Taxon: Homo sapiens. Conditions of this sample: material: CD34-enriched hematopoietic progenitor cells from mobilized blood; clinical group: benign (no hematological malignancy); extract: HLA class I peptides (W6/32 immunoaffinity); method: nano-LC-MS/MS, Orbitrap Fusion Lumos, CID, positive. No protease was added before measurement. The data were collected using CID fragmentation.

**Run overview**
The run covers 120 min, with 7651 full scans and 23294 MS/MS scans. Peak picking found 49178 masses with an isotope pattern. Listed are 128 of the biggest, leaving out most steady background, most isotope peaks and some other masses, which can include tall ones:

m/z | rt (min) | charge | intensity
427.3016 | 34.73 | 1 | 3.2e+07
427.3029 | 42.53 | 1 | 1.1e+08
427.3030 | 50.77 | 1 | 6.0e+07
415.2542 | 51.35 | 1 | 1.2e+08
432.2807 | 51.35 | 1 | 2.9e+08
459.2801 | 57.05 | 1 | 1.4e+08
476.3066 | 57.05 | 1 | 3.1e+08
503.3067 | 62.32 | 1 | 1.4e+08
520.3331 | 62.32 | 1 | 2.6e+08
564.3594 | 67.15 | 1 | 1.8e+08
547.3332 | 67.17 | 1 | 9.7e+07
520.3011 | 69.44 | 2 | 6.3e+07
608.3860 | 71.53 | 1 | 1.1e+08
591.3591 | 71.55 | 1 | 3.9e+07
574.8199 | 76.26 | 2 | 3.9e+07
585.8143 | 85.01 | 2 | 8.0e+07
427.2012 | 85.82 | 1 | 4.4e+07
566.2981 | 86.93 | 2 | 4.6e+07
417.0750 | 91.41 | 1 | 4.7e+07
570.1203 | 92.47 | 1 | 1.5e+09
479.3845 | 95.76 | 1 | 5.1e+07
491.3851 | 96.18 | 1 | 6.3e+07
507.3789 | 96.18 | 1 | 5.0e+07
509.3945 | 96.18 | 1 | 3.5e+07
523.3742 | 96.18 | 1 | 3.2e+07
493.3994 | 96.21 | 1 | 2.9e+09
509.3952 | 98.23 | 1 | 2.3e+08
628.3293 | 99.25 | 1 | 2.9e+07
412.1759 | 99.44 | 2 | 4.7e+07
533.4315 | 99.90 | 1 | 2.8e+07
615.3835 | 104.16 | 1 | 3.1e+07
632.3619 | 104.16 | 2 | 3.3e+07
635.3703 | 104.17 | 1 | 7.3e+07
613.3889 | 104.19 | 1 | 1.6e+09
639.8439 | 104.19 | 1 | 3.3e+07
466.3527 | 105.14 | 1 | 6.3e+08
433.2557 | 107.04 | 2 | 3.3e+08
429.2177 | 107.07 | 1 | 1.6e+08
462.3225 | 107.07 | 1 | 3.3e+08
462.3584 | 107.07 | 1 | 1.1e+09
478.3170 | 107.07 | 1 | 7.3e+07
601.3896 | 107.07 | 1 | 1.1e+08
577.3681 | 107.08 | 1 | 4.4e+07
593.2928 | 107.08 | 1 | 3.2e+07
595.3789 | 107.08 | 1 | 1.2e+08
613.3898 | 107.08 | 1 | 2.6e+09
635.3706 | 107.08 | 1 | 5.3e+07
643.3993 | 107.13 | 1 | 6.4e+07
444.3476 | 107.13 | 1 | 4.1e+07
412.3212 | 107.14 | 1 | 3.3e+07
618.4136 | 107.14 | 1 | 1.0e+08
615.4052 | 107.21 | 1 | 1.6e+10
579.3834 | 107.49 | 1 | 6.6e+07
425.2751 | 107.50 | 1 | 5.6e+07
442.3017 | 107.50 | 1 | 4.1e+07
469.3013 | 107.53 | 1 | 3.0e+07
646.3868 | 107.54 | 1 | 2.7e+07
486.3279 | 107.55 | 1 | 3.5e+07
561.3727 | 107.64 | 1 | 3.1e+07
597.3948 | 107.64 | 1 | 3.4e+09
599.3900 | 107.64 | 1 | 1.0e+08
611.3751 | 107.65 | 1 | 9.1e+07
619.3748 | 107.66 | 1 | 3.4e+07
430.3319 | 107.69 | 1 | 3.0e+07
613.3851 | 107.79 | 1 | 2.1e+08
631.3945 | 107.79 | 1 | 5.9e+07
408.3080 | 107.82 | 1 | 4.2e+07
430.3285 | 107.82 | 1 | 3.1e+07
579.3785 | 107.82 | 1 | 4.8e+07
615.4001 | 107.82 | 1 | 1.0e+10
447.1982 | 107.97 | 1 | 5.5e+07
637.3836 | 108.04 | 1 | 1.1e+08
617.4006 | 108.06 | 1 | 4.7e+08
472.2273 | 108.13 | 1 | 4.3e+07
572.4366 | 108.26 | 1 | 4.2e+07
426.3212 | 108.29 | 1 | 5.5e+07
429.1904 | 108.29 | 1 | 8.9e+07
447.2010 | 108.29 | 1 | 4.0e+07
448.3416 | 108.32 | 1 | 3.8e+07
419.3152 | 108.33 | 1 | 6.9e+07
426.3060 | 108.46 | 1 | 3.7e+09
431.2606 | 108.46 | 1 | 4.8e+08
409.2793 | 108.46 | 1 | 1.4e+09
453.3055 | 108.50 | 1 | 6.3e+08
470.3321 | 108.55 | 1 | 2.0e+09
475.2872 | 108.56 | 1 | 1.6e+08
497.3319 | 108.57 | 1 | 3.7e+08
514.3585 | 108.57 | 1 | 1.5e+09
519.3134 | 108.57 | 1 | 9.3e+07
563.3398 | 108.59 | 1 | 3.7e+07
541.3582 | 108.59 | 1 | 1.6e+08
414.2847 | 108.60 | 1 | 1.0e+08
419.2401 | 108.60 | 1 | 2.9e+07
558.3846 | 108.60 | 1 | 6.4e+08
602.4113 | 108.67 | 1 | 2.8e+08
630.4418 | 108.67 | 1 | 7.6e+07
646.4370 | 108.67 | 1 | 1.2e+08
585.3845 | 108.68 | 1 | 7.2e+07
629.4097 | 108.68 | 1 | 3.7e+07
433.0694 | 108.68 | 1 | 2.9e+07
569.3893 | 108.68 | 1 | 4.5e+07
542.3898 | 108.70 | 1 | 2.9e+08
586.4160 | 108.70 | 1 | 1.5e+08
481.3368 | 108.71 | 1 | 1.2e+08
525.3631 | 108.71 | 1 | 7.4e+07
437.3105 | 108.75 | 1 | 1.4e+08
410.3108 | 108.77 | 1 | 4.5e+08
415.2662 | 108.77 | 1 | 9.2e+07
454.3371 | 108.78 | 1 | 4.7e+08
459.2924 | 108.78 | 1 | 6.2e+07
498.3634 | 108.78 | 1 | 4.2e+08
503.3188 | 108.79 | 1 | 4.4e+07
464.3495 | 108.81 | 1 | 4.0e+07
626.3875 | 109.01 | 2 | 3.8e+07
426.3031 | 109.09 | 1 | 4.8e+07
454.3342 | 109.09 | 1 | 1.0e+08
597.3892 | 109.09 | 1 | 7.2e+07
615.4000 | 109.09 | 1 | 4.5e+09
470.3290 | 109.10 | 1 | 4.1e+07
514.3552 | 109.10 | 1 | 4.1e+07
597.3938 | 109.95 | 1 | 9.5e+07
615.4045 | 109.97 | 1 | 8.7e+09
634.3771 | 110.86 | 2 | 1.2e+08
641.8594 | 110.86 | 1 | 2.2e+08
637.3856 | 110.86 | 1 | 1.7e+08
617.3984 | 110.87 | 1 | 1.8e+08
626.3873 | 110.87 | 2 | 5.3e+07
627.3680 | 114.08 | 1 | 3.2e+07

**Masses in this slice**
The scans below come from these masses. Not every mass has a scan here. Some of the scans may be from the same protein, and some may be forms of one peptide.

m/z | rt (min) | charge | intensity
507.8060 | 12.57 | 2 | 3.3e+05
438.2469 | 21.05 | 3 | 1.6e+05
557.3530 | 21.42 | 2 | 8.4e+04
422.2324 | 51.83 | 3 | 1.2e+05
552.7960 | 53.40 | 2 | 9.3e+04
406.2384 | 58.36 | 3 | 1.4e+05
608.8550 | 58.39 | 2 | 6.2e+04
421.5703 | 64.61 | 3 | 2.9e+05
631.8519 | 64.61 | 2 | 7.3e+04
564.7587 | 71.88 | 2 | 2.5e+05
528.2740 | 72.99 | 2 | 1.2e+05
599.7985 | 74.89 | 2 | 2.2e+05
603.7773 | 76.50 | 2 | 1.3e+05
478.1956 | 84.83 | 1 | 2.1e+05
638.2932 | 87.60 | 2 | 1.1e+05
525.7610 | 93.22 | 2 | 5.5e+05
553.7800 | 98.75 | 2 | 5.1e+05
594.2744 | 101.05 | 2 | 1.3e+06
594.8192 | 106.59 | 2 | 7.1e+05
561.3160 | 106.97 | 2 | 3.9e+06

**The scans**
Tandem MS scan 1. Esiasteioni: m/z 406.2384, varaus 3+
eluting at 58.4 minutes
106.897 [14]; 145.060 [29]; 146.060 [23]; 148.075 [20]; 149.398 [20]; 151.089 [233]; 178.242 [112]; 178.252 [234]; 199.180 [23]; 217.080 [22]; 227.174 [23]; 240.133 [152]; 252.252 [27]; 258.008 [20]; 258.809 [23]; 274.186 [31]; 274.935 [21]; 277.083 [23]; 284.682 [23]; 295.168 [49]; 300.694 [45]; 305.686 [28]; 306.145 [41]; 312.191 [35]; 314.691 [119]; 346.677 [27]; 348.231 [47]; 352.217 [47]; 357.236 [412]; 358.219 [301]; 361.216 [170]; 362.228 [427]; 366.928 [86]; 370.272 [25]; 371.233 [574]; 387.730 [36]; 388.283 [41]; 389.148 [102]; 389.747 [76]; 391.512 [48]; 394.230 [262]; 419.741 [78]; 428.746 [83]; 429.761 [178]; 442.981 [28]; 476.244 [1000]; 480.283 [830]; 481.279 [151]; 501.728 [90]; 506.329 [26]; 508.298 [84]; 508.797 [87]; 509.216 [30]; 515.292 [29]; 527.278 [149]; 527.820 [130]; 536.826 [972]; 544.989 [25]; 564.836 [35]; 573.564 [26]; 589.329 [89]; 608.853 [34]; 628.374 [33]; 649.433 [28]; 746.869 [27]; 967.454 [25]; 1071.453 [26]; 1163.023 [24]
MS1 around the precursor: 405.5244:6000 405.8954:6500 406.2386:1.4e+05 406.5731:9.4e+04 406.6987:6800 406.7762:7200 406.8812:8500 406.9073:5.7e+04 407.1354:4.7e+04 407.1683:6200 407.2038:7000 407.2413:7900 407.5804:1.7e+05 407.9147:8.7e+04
Proposed peptides:
1. GSLTRLLDSVR, probability 0.99
Source protein: Gem-associated protein 4 (GEMIN4, P57678)
Fragment matches:
476.244  y4+
536.826  y9++
480.283  y8++
371.233  b7++
362.228  b7-H2O++
358.219  y9+++
429.761  y7++
361.216  y3+
240.133  b3-H2O+
527.820  y9-H2O++
314.691  b6++
589.329  y5+
428.746  b8++
419.741  b8-H2O++
295.168  y5++
608.853  precursor++
628.374  b6+
274.186  y2+
145.060  b2+
515.292  b5+
305.686  b6-H2O++
199.180  internal-LL-CO
227.174  internal-LL

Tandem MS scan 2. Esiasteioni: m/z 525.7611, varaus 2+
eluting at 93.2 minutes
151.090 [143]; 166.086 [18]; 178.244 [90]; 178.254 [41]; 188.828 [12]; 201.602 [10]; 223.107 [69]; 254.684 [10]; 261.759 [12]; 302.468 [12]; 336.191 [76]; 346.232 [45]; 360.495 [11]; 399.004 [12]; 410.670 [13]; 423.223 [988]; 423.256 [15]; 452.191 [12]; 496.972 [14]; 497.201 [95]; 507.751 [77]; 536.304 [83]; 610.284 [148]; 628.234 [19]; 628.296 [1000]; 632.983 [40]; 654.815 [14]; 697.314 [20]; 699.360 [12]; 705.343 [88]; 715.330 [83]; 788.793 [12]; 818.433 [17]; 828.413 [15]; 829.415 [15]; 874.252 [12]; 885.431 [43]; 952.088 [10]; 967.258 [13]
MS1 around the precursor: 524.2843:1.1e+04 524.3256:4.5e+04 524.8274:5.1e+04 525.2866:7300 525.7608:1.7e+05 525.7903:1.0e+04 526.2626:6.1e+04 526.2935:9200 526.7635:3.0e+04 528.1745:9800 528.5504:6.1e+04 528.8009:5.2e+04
Proposed peptides:
1. SYTYLSLGF, probability 0.99
Source protein: Ferritin light chain (FTL, P02792)
Fragment matches:
628.296  b5+
423.223  y4+
610.284  b5-H2O+
497.201  b4-H2O+
536.304  y5+
715.330  b6+
336.191  y3+
223.107  y2+
885.431  b8+
697.314  b6-H2O+
166.086  y1+
829.415  b7+ 13C
828.413  b7+

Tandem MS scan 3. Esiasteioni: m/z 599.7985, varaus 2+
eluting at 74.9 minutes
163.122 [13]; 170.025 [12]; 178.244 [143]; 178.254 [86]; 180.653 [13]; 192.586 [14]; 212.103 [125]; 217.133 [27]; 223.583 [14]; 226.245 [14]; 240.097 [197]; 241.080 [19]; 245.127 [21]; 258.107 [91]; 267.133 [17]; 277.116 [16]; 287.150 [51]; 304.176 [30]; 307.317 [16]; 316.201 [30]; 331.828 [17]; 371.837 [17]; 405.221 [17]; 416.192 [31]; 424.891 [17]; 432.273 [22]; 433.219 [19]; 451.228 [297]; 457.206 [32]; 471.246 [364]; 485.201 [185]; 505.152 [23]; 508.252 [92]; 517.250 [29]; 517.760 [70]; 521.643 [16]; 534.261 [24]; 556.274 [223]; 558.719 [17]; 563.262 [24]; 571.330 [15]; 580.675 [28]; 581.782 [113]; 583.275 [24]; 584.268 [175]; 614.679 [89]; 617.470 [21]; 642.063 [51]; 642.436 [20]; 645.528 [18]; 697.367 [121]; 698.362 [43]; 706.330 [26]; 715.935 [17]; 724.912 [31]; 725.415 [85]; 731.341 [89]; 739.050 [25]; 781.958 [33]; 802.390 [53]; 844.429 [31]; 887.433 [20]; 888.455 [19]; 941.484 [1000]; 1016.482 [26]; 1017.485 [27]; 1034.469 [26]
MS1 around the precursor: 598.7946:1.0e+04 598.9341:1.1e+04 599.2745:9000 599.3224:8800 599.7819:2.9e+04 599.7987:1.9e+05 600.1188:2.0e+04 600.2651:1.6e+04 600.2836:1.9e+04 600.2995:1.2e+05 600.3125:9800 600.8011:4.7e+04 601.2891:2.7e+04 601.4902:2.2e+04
Proposed peptides:
1. QEPFVFREF, probability 0.99
Source protein: Zinc finger protein 417 (ZNF417, Q8TAU3) (or a close relative)
Fragment matches:
941.484  y7+
471.246  y7++
451.228  y3+
240.097  b2-H2O+
485.201  b4-NH3+
584.268  b5-NH3+
697.367  y5+
508.252  b8-H2O++
258.107  b2+
731.341  b6-NH3+
844.429  y6+
304.176  internal-FR
1017.485  b8-NH3+ 13C
217.133  internal-PF-CO
1016.482  b8-NH3+
245.127  internal-PF
887.433  b7-NH3+
433.219  y3-H2O+
241.080  b2-NH3+
277.116  y2-H2O+

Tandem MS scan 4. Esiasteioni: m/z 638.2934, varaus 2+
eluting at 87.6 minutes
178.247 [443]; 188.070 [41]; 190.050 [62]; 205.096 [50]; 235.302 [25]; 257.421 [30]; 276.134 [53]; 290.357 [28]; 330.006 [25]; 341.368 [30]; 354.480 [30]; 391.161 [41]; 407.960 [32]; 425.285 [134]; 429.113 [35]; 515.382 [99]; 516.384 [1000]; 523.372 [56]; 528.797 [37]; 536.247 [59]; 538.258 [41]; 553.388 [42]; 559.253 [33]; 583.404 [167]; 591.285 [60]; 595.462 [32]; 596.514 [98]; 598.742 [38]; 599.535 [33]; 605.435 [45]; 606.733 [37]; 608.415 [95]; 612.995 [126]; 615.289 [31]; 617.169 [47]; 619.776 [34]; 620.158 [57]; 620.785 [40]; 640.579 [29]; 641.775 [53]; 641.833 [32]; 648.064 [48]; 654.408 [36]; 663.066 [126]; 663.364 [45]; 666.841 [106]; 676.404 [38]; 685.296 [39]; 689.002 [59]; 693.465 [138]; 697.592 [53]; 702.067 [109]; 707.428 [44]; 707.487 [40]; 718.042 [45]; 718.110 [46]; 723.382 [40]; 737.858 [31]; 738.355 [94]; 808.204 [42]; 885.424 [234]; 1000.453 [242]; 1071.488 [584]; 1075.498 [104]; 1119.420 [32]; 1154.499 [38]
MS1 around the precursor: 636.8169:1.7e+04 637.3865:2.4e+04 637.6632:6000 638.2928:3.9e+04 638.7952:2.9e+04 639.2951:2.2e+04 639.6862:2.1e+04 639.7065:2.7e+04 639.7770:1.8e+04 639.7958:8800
Proposed peptides:
1. AEFSRFFDAW, probability 0.99
Source protein: Uncharacterized protein ZSWIM9 (ZSWIM9, Q86XI8)
Fragment matches:
1071.488  b9+
1000.453  b8+
885.424  b7+
1075.498  y8+
738.355  b6+
591.285  b5+
536.247  b9++
276.134  y2+
205.096  y1+
391.161  y3+
538.258  y8++
685.296  y5+

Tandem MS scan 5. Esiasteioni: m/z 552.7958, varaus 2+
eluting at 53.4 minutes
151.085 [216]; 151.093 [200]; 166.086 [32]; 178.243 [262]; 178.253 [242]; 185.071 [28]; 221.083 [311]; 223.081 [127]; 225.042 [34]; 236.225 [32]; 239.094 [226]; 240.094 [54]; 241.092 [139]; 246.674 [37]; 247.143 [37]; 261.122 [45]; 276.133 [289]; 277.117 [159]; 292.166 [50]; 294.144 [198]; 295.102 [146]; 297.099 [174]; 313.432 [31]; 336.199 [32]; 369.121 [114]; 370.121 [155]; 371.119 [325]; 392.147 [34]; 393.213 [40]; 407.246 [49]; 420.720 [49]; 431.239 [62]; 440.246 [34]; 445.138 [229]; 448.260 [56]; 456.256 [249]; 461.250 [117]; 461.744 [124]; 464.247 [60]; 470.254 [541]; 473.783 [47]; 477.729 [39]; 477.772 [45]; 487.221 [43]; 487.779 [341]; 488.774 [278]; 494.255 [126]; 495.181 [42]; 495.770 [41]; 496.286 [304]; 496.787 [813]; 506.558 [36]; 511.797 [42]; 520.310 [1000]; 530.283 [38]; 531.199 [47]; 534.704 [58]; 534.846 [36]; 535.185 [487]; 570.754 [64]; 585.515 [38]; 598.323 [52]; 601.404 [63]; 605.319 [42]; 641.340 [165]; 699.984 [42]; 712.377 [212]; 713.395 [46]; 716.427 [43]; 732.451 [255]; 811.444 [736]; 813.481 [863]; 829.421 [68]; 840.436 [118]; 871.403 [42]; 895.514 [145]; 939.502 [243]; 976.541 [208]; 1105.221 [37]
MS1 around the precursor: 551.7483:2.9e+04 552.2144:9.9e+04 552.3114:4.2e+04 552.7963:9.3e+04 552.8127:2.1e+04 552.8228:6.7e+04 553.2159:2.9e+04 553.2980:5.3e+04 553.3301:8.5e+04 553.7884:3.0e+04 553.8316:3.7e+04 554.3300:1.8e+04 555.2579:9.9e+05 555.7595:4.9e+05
Proposed peptides:
1. QFVVHTVQF, probability 0.95
Source protein: WASH complex subunit 3 (WASHC3, Q9Y3C0)
Fragment matches:
811.444  b7+
470.254  b8++
276.133  b2+
456.256  b4-H2O+
939.502  b8+
712.377  b6+
294.144  y2+
277.117  y2-NH3+
494.255  y4+
461.744  b8-NH3++
461.250  b8-H2O++
393.213  y3+
166.086  y1+
Likely also present: KYPDIISRI, 2+, precursor 552.82. Ions: b2+ 292.166, y5+ 601.404, y6+ 716.427, y7+ 813.481, y8+ 976.541

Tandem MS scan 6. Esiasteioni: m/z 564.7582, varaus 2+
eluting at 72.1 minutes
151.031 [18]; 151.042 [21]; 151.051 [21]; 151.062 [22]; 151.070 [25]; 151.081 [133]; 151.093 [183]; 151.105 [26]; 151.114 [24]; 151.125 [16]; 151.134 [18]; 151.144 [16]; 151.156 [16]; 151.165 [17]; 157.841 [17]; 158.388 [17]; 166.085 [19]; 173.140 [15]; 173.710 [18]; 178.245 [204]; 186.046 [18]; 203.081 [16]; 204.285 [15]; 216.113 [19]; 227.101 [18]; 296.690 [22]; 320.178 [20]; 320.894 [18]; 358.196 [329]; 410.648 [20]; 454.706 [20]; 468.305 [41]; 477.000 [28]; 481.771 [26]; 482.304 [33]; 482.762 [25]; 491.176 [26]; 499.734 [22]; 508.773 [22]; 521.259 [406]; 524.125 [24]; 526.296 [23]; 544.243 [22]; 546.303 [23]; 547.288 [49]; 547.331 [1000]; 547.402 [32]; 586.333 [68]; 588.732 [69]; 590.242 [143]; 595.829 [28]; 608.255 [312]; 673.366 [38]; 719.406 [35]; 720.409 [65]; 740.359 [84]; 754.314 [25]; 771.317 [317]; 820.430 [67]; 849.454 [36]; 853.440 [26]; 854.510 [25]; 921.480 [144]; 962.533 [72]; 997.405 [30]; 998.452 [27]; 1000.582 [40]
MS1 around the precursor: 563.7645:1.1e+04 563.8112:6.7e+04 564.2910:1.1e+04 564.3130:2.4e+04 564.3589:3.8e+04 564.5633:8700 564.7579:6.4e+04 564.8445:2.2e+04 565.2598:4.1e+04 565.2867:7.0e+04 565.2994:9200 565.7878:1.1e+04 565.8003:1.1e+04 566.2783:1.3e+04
Proposed peptides:
1. EYTDVYPEI, probability 0.90
Source protein: Melanoma-associated antigen D1 (MAGED1, Q9Y5V3) (or a close relative)
Fragment matches:
521.259  y4+
358.196  y3+
771.317  b6+
608.255  b5+
590.242  b5-H2O+
997.405  b8+
491.176  b4-H2O+

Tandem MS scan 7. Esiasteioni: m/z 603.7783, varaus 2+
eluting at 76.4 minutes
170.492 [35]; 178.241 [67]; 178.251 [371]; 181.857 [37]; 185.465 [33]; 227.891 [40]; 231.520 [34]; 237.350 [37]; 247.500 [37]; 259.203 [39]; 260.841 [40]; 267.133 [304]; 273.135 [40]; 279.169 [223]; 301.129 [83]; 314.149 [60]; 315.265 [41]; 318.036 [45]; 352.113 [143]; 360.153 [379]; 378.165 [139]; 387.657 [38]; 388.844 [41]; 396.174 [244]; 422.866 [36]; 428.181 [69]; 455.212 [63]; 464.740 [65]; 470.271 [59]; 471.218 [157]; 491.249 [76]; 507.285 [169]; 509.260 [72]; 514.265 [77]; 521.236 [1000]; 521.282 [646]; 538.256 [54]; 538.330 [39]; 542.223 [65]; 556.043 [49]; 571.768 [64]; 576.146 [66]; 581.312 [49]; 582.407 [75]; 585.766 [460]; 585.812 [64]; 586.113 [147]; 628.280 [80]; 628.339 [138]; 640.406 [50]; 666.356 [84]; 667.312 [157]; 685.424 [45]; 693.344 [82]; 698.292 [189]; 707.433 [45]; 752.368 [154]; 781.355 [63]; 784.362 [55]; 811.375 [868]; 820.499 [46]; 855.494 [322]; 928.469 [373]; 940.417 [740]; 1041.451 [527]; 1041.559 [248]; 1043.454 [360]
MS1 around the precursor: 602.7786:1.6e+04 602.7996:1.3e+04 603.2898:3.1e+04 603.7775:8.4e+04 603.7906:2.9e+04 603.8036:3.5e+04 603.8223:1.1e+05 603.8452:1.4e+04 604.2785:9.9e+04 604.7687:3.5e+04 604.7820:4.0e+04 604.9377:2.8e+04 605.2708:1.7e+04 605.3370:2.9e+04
Proposed peptides:
1. HYSFYIETF, probability 0.99
Source protein: Dedicator of cytokinesis protein 2 (DOCK2, Q92608)
Fragment matches:
521.236  b8++
811.375  b6+
940.417  b7+
267.133  y2+
396.174  y3+
698.292  b5+
378.165  y3-H2O+
301.129  b2+
491.249  y4-H2O+
509.260  y4+
273.135  a2+

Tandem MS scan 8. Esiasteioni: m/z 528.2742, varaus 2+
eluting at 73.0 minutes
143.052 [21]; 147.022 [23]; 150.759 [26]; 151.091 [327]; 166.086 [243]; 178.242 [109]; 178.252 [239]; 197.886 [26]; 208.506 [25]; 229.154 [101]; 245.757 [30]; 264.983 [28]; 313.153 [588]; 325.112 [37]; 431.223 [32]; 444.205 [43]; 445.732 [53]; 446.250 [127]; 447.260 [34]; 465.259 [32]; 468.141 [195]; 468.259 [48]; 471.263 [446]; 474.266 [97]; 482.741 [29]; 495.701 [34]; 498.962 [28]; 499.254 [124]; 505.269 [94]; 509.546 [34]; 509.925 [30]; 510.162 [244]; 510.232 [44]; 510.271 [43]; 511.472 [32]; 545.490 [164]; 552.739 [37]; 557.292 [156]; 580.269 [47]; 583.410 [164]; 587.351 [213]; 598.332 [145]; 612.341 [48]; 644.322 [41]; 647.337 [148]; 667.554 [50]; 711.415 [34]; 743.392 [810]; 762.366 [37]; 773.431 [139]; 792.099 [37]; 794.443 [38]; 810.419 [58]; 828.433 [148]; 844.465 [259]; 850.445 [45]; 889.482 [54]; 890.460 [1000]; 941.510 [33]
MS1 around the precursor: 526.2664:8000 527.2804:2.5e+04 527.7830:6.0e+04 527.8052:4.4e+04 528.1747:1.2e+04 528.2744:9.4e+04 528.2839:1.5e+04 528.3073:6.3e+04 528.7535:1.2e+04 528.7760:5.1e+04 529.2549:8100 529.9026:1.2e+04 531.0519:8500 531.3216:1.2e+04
Proposed peptides:
1. KEGELSVFF, probability 0.99
Source protein: Ubiquitin carboxyl-terminal hydrolase MINDY-1 (MINDY1, Q8N5J2)
Fragment matches:
890.460  b8+
743.392  b7+
313.153  y2+
166.086  y1+
557.292  b5+
499.254  y4+
445.732  b8++
612.341  y5+
444.205  b4+
644.322  b6+
447.260  internal-LSVF

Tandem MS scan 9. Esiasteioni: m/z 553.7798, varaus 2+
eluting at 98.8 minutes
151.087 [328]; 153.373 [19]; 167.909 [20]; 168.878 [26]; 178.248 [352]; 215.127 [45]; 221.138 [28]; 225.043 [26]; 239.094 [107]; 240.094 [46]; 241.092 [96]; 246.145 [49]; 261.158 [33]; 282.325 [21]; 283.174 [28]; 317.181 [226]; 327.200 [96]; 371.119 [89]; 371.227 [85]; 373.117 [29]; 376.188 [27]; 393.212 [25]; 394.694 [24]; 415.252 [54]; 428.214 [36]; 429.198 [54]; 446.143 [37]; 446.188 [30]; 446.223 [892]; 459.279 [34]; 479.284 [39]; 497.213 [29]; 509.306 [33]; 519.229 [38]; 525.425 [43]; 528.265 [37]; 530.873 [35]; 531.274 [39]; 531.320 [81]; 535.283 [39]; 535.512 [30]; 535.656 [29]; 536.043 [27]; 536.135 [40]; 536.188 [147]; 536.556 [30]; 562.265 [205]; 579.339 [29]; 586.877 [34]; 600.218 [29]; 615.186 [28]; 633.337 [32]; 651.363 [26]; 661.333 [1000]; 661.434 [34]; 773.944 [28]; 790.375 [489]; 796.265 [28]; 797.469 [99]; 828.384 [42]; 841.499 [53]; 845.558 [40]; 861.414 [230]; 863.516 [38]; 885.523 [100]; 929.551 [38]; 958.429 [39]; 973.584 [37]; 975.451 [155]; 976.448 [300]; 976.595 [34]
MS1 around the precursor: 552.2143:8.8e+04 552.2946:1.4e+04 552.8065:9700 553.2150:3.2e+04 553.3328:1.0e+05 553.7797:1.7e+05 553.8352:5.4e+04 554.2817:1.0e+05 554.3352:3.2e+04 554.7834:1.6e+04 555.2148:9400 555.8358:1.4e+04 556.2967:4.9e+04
Proposed peptides:
1. IFDWVEANL, probability 0.99
Source protein: Eukaryotic translation initiation factor 4 gamma 3 (EIF4G3, O43432)
Fragment matches:
661.333  b5+
446.223  y4+
790.375  b6+
976.448  y8-NH3+
861.414  b7+
317.181  y3+
562.265  b4+
975.451  b8+
429.198  y4-NH3+
246.145  y2+
828.384  y7-H2O+
958.429  b8-NH3+
528.265  y5-NH3+
428.214  y4-H2O+
261.158  b2+
633.337  a5+
376.188  b3+

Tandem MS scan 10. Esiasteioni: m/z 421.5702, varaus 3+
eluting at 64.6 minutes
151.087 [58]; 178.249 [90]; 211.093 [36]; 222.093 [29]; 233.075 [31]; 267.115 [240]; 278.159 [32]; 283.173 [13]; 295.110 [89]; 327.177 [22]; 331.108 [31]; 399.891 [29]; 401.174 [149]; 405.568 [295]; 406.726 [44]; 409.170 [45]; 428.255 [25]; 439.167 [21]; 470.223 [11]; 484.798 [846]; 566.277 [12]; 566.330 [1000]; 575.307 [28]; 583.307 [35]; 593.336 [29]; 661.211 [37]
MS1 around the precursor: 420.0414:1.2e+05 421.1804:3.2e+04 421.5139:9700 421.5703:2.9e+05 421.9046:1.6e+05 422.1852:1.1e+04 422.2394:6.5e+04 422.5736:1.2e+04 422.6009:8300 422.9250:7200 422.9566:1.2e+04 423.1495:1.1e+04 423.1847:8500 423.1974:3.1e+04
Proposed peptides:
1. MYIRYLYKL, probability 0.90
Source protein: Dedicator of cytokinesis protein 2 (DOCK2, Q92608) (or a close relative)
Fragment matches:
566.330  y8++
484.798  y7++
267.115  a2+
295.110  b2+
428.255  y6++

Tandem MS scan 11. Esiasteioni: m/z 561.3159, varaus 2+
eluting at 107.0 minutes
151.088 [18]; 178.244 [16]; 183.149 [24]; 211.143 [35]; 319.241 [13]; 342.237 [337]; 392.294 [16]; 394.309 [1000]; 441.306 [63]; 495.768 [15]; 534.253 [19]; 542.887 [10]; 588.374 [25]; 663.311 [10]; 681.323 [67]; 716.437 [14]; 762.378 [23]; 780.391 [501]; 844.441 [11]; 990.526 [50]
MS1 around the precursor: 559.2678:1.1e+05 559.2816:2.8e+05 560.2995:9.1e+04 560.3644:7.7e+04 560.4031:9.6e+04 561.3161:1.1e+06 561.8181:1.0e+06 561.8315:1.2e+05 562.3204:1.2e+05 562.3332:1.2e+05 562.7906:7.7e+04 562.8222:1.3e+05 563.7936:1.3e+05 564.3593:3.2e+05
Proposed peptides:
1. EYIQFVPLL, probability 0.99
Source protein: Gem-associated protein 4 (GEMIN4, P57678)
Fragment matches:
780.391  b6+
342.237  y3+
681.323  b5+
441.306  y4+
990.526  b8+
211.143  internal-PL
588.374  y5+
183.149  internal-PL-CO
762.378  b6-H2O+
534.253  b4+
716.437  y6+
663.311  b5-H2O+

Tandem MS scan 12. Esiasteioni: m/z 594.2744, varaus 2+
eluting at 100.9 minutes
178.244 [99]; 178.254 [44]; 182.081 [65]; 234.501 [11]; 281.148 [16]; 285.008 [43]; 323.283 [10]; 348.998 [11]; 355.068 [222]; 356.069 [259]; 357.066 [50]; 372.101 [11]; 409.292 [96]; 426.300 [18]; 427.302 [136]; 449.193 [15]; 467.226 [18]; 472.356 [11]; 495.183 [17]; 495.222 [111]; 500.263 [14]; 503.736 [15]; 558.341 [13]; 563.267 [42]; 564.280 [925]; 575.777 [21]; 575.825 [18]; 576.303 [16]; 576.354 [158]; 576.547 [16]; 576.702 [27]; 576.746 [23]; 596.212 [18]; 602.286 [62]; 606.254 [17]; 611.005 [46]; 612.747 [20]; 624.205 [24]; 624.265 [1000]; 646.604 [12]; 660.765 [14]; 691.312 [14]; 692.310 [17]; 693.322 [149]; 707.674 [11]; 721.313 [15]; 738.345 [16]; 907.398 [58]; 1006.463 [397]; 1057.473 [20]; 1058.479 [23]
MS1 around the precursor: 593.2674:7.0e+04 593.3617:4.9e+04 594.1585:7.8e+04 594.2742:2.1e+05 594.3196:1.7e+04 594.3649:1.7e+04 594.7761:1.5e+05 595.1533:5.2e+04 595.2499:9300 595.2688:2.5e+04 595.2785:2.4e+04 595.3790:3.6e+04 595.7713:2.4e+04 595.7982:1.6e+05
Proposed peptides:
1. AEFFEPWVY, probability 0.99
Source protein: DNA-dependent protein kinase catalytic subunit (PRKDC, P78527)
Fragment matches:
624.265  b5+
564.280  y4+
1006.463  b8+
693.322  y5+
495.222  b4+
182.081  y1+
907.398  b7+
467.226  y3+
606.254  b5-H2O+
281.148  y2+
721.313  b6+

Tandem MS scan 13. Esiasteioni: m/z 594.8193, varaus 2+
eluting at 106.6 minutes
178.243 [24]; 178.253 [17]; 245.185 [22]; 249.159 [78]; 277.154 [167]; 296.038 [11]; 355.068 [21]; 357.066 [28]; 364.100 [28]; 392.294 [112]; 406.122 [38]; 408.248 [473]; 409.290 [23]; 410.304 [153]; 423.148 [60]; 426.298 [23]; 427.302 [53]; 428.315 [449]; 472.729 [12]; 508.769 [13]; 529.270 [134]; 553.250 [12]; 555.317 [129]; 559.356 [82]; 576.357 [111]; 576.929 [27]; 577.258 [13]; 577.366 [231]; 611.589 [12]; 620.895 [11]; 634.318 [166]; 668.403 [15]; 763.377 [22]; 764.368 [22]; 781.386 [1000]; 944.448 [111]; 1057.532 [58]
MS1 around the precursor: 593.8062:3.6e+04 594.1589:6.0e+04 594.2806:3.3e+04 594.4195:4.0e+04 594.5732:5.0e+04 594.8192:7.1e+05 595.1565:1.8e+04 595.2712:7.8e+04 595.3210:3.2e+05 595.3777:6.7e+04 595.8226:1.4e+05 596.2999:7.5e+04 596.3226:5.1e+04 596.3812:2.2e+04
Proposed peptides:
1. TYQQLFYLL, probability 0.99
Source protein: Ras GTPase-activating-like protein IQGAP2 (IQGAP2, Q13576)
Fragment matches:
781.386  b6+
408.248  y3+
277.154  internal-YL
634.318  b5+
555.317  y4+
944.448  b7+
249.159  internal-YL-CO
1057.532  b8+
763.377  b6-H2O+
245.185  y2+
668.403  y5+

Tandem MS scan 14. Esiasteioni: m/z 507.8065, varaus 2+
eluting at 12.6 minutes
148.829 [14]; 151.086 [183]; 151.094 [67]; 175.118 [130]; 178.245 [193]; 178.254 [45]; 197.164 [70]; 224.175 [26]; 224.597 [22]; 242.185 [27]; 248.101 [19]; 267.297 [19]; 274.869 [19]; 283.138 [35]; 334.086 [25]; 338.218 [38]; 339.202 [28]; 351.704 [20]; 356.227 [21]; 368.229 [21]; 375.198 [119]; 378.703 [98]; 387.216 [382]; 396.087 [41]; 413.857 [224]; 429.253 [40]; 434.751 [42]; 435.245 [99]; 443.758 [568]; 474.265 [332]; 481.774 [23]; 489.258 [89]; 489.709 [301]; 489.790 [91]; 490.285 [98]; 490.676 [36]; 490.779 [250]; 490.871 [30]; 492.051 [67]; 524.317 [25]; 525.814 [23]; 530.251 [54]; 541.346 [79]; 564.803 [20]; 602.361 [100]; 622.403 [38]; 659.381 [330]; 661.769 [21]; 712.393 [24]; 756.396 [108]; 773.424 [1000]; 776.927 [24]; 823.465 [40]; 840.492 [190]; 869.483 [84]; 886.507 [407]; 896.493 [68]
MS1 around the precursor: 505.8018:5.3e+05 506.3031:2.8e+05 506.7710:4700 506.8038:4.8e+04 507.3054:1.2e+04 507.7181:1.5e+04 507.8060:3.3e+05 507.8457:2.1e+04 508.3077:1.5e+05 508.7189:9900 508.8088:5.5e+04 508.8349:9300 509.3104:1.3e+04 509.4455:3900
Proposed peptides:
1. KINGKVAER, probability 0.99
Source protein: Ribonucleoside-diphosphate reductase large subunit (RRM1, P23921)
Fragment matches:
773.424  y7+
443.758  y8++
886.507  y8+
387.216  y7++
474.265  y4+
659.381  y6+
840.492  b8+
175.118  y1+
375.198  y3+
756.396  y7-NH3+
602.361  y5+
435.245  y8-NH3++
378.703  y7-NH3++
869.483  y8-NH3+
541.346  b5+
434.751  y8-H2O++
823.465  b8-NH3+
338.218  b3-H2O+
622.403  b6-H2O+
339.202  b3-NH3+
242.185  b2+
224.175  b2-H2O+
524.317  b5-NH3+
356.227  b3+

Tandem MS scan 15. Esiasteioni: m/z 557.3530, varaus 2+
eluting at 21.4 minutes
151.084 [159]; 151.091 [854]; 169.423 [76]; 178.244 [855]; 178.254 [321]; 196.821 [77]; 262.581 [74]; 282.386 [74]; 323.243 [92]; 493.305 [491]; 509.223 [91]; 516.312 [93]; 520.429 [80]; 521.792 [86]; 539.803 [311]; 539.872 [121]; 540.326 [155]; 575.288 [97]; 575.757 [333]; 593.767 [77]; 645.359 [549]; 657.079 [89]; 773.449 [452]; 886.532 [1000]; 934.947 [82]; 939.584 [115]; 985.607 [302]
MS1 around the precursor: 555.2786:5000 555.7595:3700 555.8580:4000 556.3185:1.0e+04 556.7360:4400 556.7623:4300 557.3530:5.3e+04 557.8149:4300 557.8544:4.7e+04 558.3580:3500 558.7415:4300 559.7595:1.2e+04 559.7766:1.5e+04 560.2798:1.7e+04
Proposed peptides:
1. KVLKEIVER, probability 0.98
Source protein: Caprin-1 (CAPRIN1, Q14444)
Fragment matches:
886.532  y7+
645.359  y5+
493.305  y8++
773.449  y6+
985.607  y8+
939.584  b8+
516.312  y4+
323.243  b3-H2O+

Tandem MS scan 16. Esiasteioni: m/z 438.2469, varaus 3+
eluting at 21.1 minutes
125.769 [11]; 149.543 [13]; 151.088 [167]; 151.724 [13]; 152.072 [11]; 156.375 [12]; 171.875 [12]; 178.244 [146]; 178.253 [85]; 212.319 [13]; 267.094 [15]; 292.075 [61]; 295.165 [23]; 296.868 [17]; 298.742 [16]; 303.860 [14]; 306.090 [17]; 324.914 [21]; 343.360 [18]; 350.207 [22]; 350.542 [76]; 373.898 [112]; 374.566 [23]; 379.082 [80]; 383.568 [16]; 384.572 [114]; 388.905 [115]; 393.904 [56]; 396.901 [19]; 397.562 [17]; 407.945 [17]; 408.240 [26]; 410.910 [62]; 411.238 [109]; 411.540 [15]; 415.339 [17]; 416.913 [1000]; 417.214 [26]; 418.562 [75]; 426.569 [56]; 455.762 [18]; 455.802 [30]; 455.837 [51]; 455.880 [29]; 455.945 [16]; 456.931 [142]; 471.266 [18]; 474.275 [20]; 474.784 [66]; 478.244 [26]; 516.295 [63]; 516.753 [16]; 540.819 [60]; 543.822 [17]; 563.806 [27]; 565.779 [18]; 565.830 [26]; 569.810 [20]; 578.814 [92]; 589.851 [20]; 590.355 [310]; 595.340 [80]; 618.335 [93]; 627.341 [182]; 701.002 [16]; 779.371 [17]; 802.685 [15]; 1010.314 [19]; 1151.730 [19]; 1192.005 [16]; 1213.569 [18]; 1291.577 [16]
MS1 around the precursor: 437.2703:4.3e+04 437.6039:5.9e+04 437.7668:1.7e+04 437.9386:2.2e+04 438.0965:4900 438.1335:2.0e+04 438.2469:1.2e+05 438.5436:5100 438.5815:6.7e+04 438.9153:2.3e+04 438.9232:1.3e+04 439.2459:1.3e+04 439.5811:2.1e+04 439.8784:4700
Proposed peptides: not identified

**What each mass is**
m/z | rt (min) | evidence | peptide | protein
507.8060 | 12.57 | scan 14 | KINGKVAER | RRM1
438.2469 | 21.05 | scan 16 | unassigned | -
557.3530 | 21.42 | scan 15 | KVLKEIVER | CAPRIN1
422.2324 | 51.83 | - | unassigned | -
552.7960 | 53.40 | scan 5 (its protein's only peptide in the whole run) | QFVVHTVQF | WASHC3 (rests on one peptide)
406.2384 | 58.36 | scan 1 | GSLTRLLDSVR | GEMIN4
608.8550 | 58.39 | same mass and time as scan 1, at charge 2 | GSLTRLLDSVR | GEMIN4
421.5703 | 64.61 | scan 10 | MYIRYLYKL | DOCK2 (or a close relative)
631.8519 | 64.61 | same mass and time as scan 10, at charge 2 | MYIRYLYKL | DOCK2 (or a close relative)
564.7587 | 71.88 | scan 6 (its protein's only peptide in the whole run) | EYTDVYPEI | MAGED1 (or a close relative) (rests on one peptide)
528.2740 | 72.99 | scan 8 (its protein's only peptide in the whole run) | KEGELSVFF | MINDY1 (rests on one peptide)
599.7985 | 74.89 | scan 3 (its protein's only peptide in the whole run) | QEPFVFREF | ZNF417 (or a close relative) (rests on one peptide)
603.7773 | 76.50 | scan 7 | HYSFYIETF | DOCK2
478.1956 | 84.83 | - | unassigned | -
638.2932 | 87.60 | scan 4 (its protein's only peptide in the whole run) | AEFSRFFDAW | ZSWIM9 (rests on one peptide)
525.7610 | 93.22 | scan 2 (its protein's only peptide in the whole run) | SYTYLSLGF | FTL (rests on one peptide)
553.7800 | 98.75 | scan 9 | IFDWVEANL | EIF4G3
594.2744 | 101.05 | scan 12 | AEFFEPWVY | PRKDC
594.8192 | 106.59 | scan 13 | TYQQLFYLL | IQGAP2
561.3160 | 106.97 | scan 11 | EYIQFVPLL | GEMIN4

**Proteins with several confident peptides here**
- Scans 1 and 11: 2 peptides of Gem-associated protein 4 (GEMIN4, P57678). These scans cover residues 892-900 and 945-955 of its 1058 residues.
- Scans 7 and 10: 2 peptides of Dedicator of cytokinesis protein 2 (DOCK2, Q92608). These scans cover residues 951-959 and 1219-1227 of its 1830 residues. 1 of the peptides could also come from a close relative.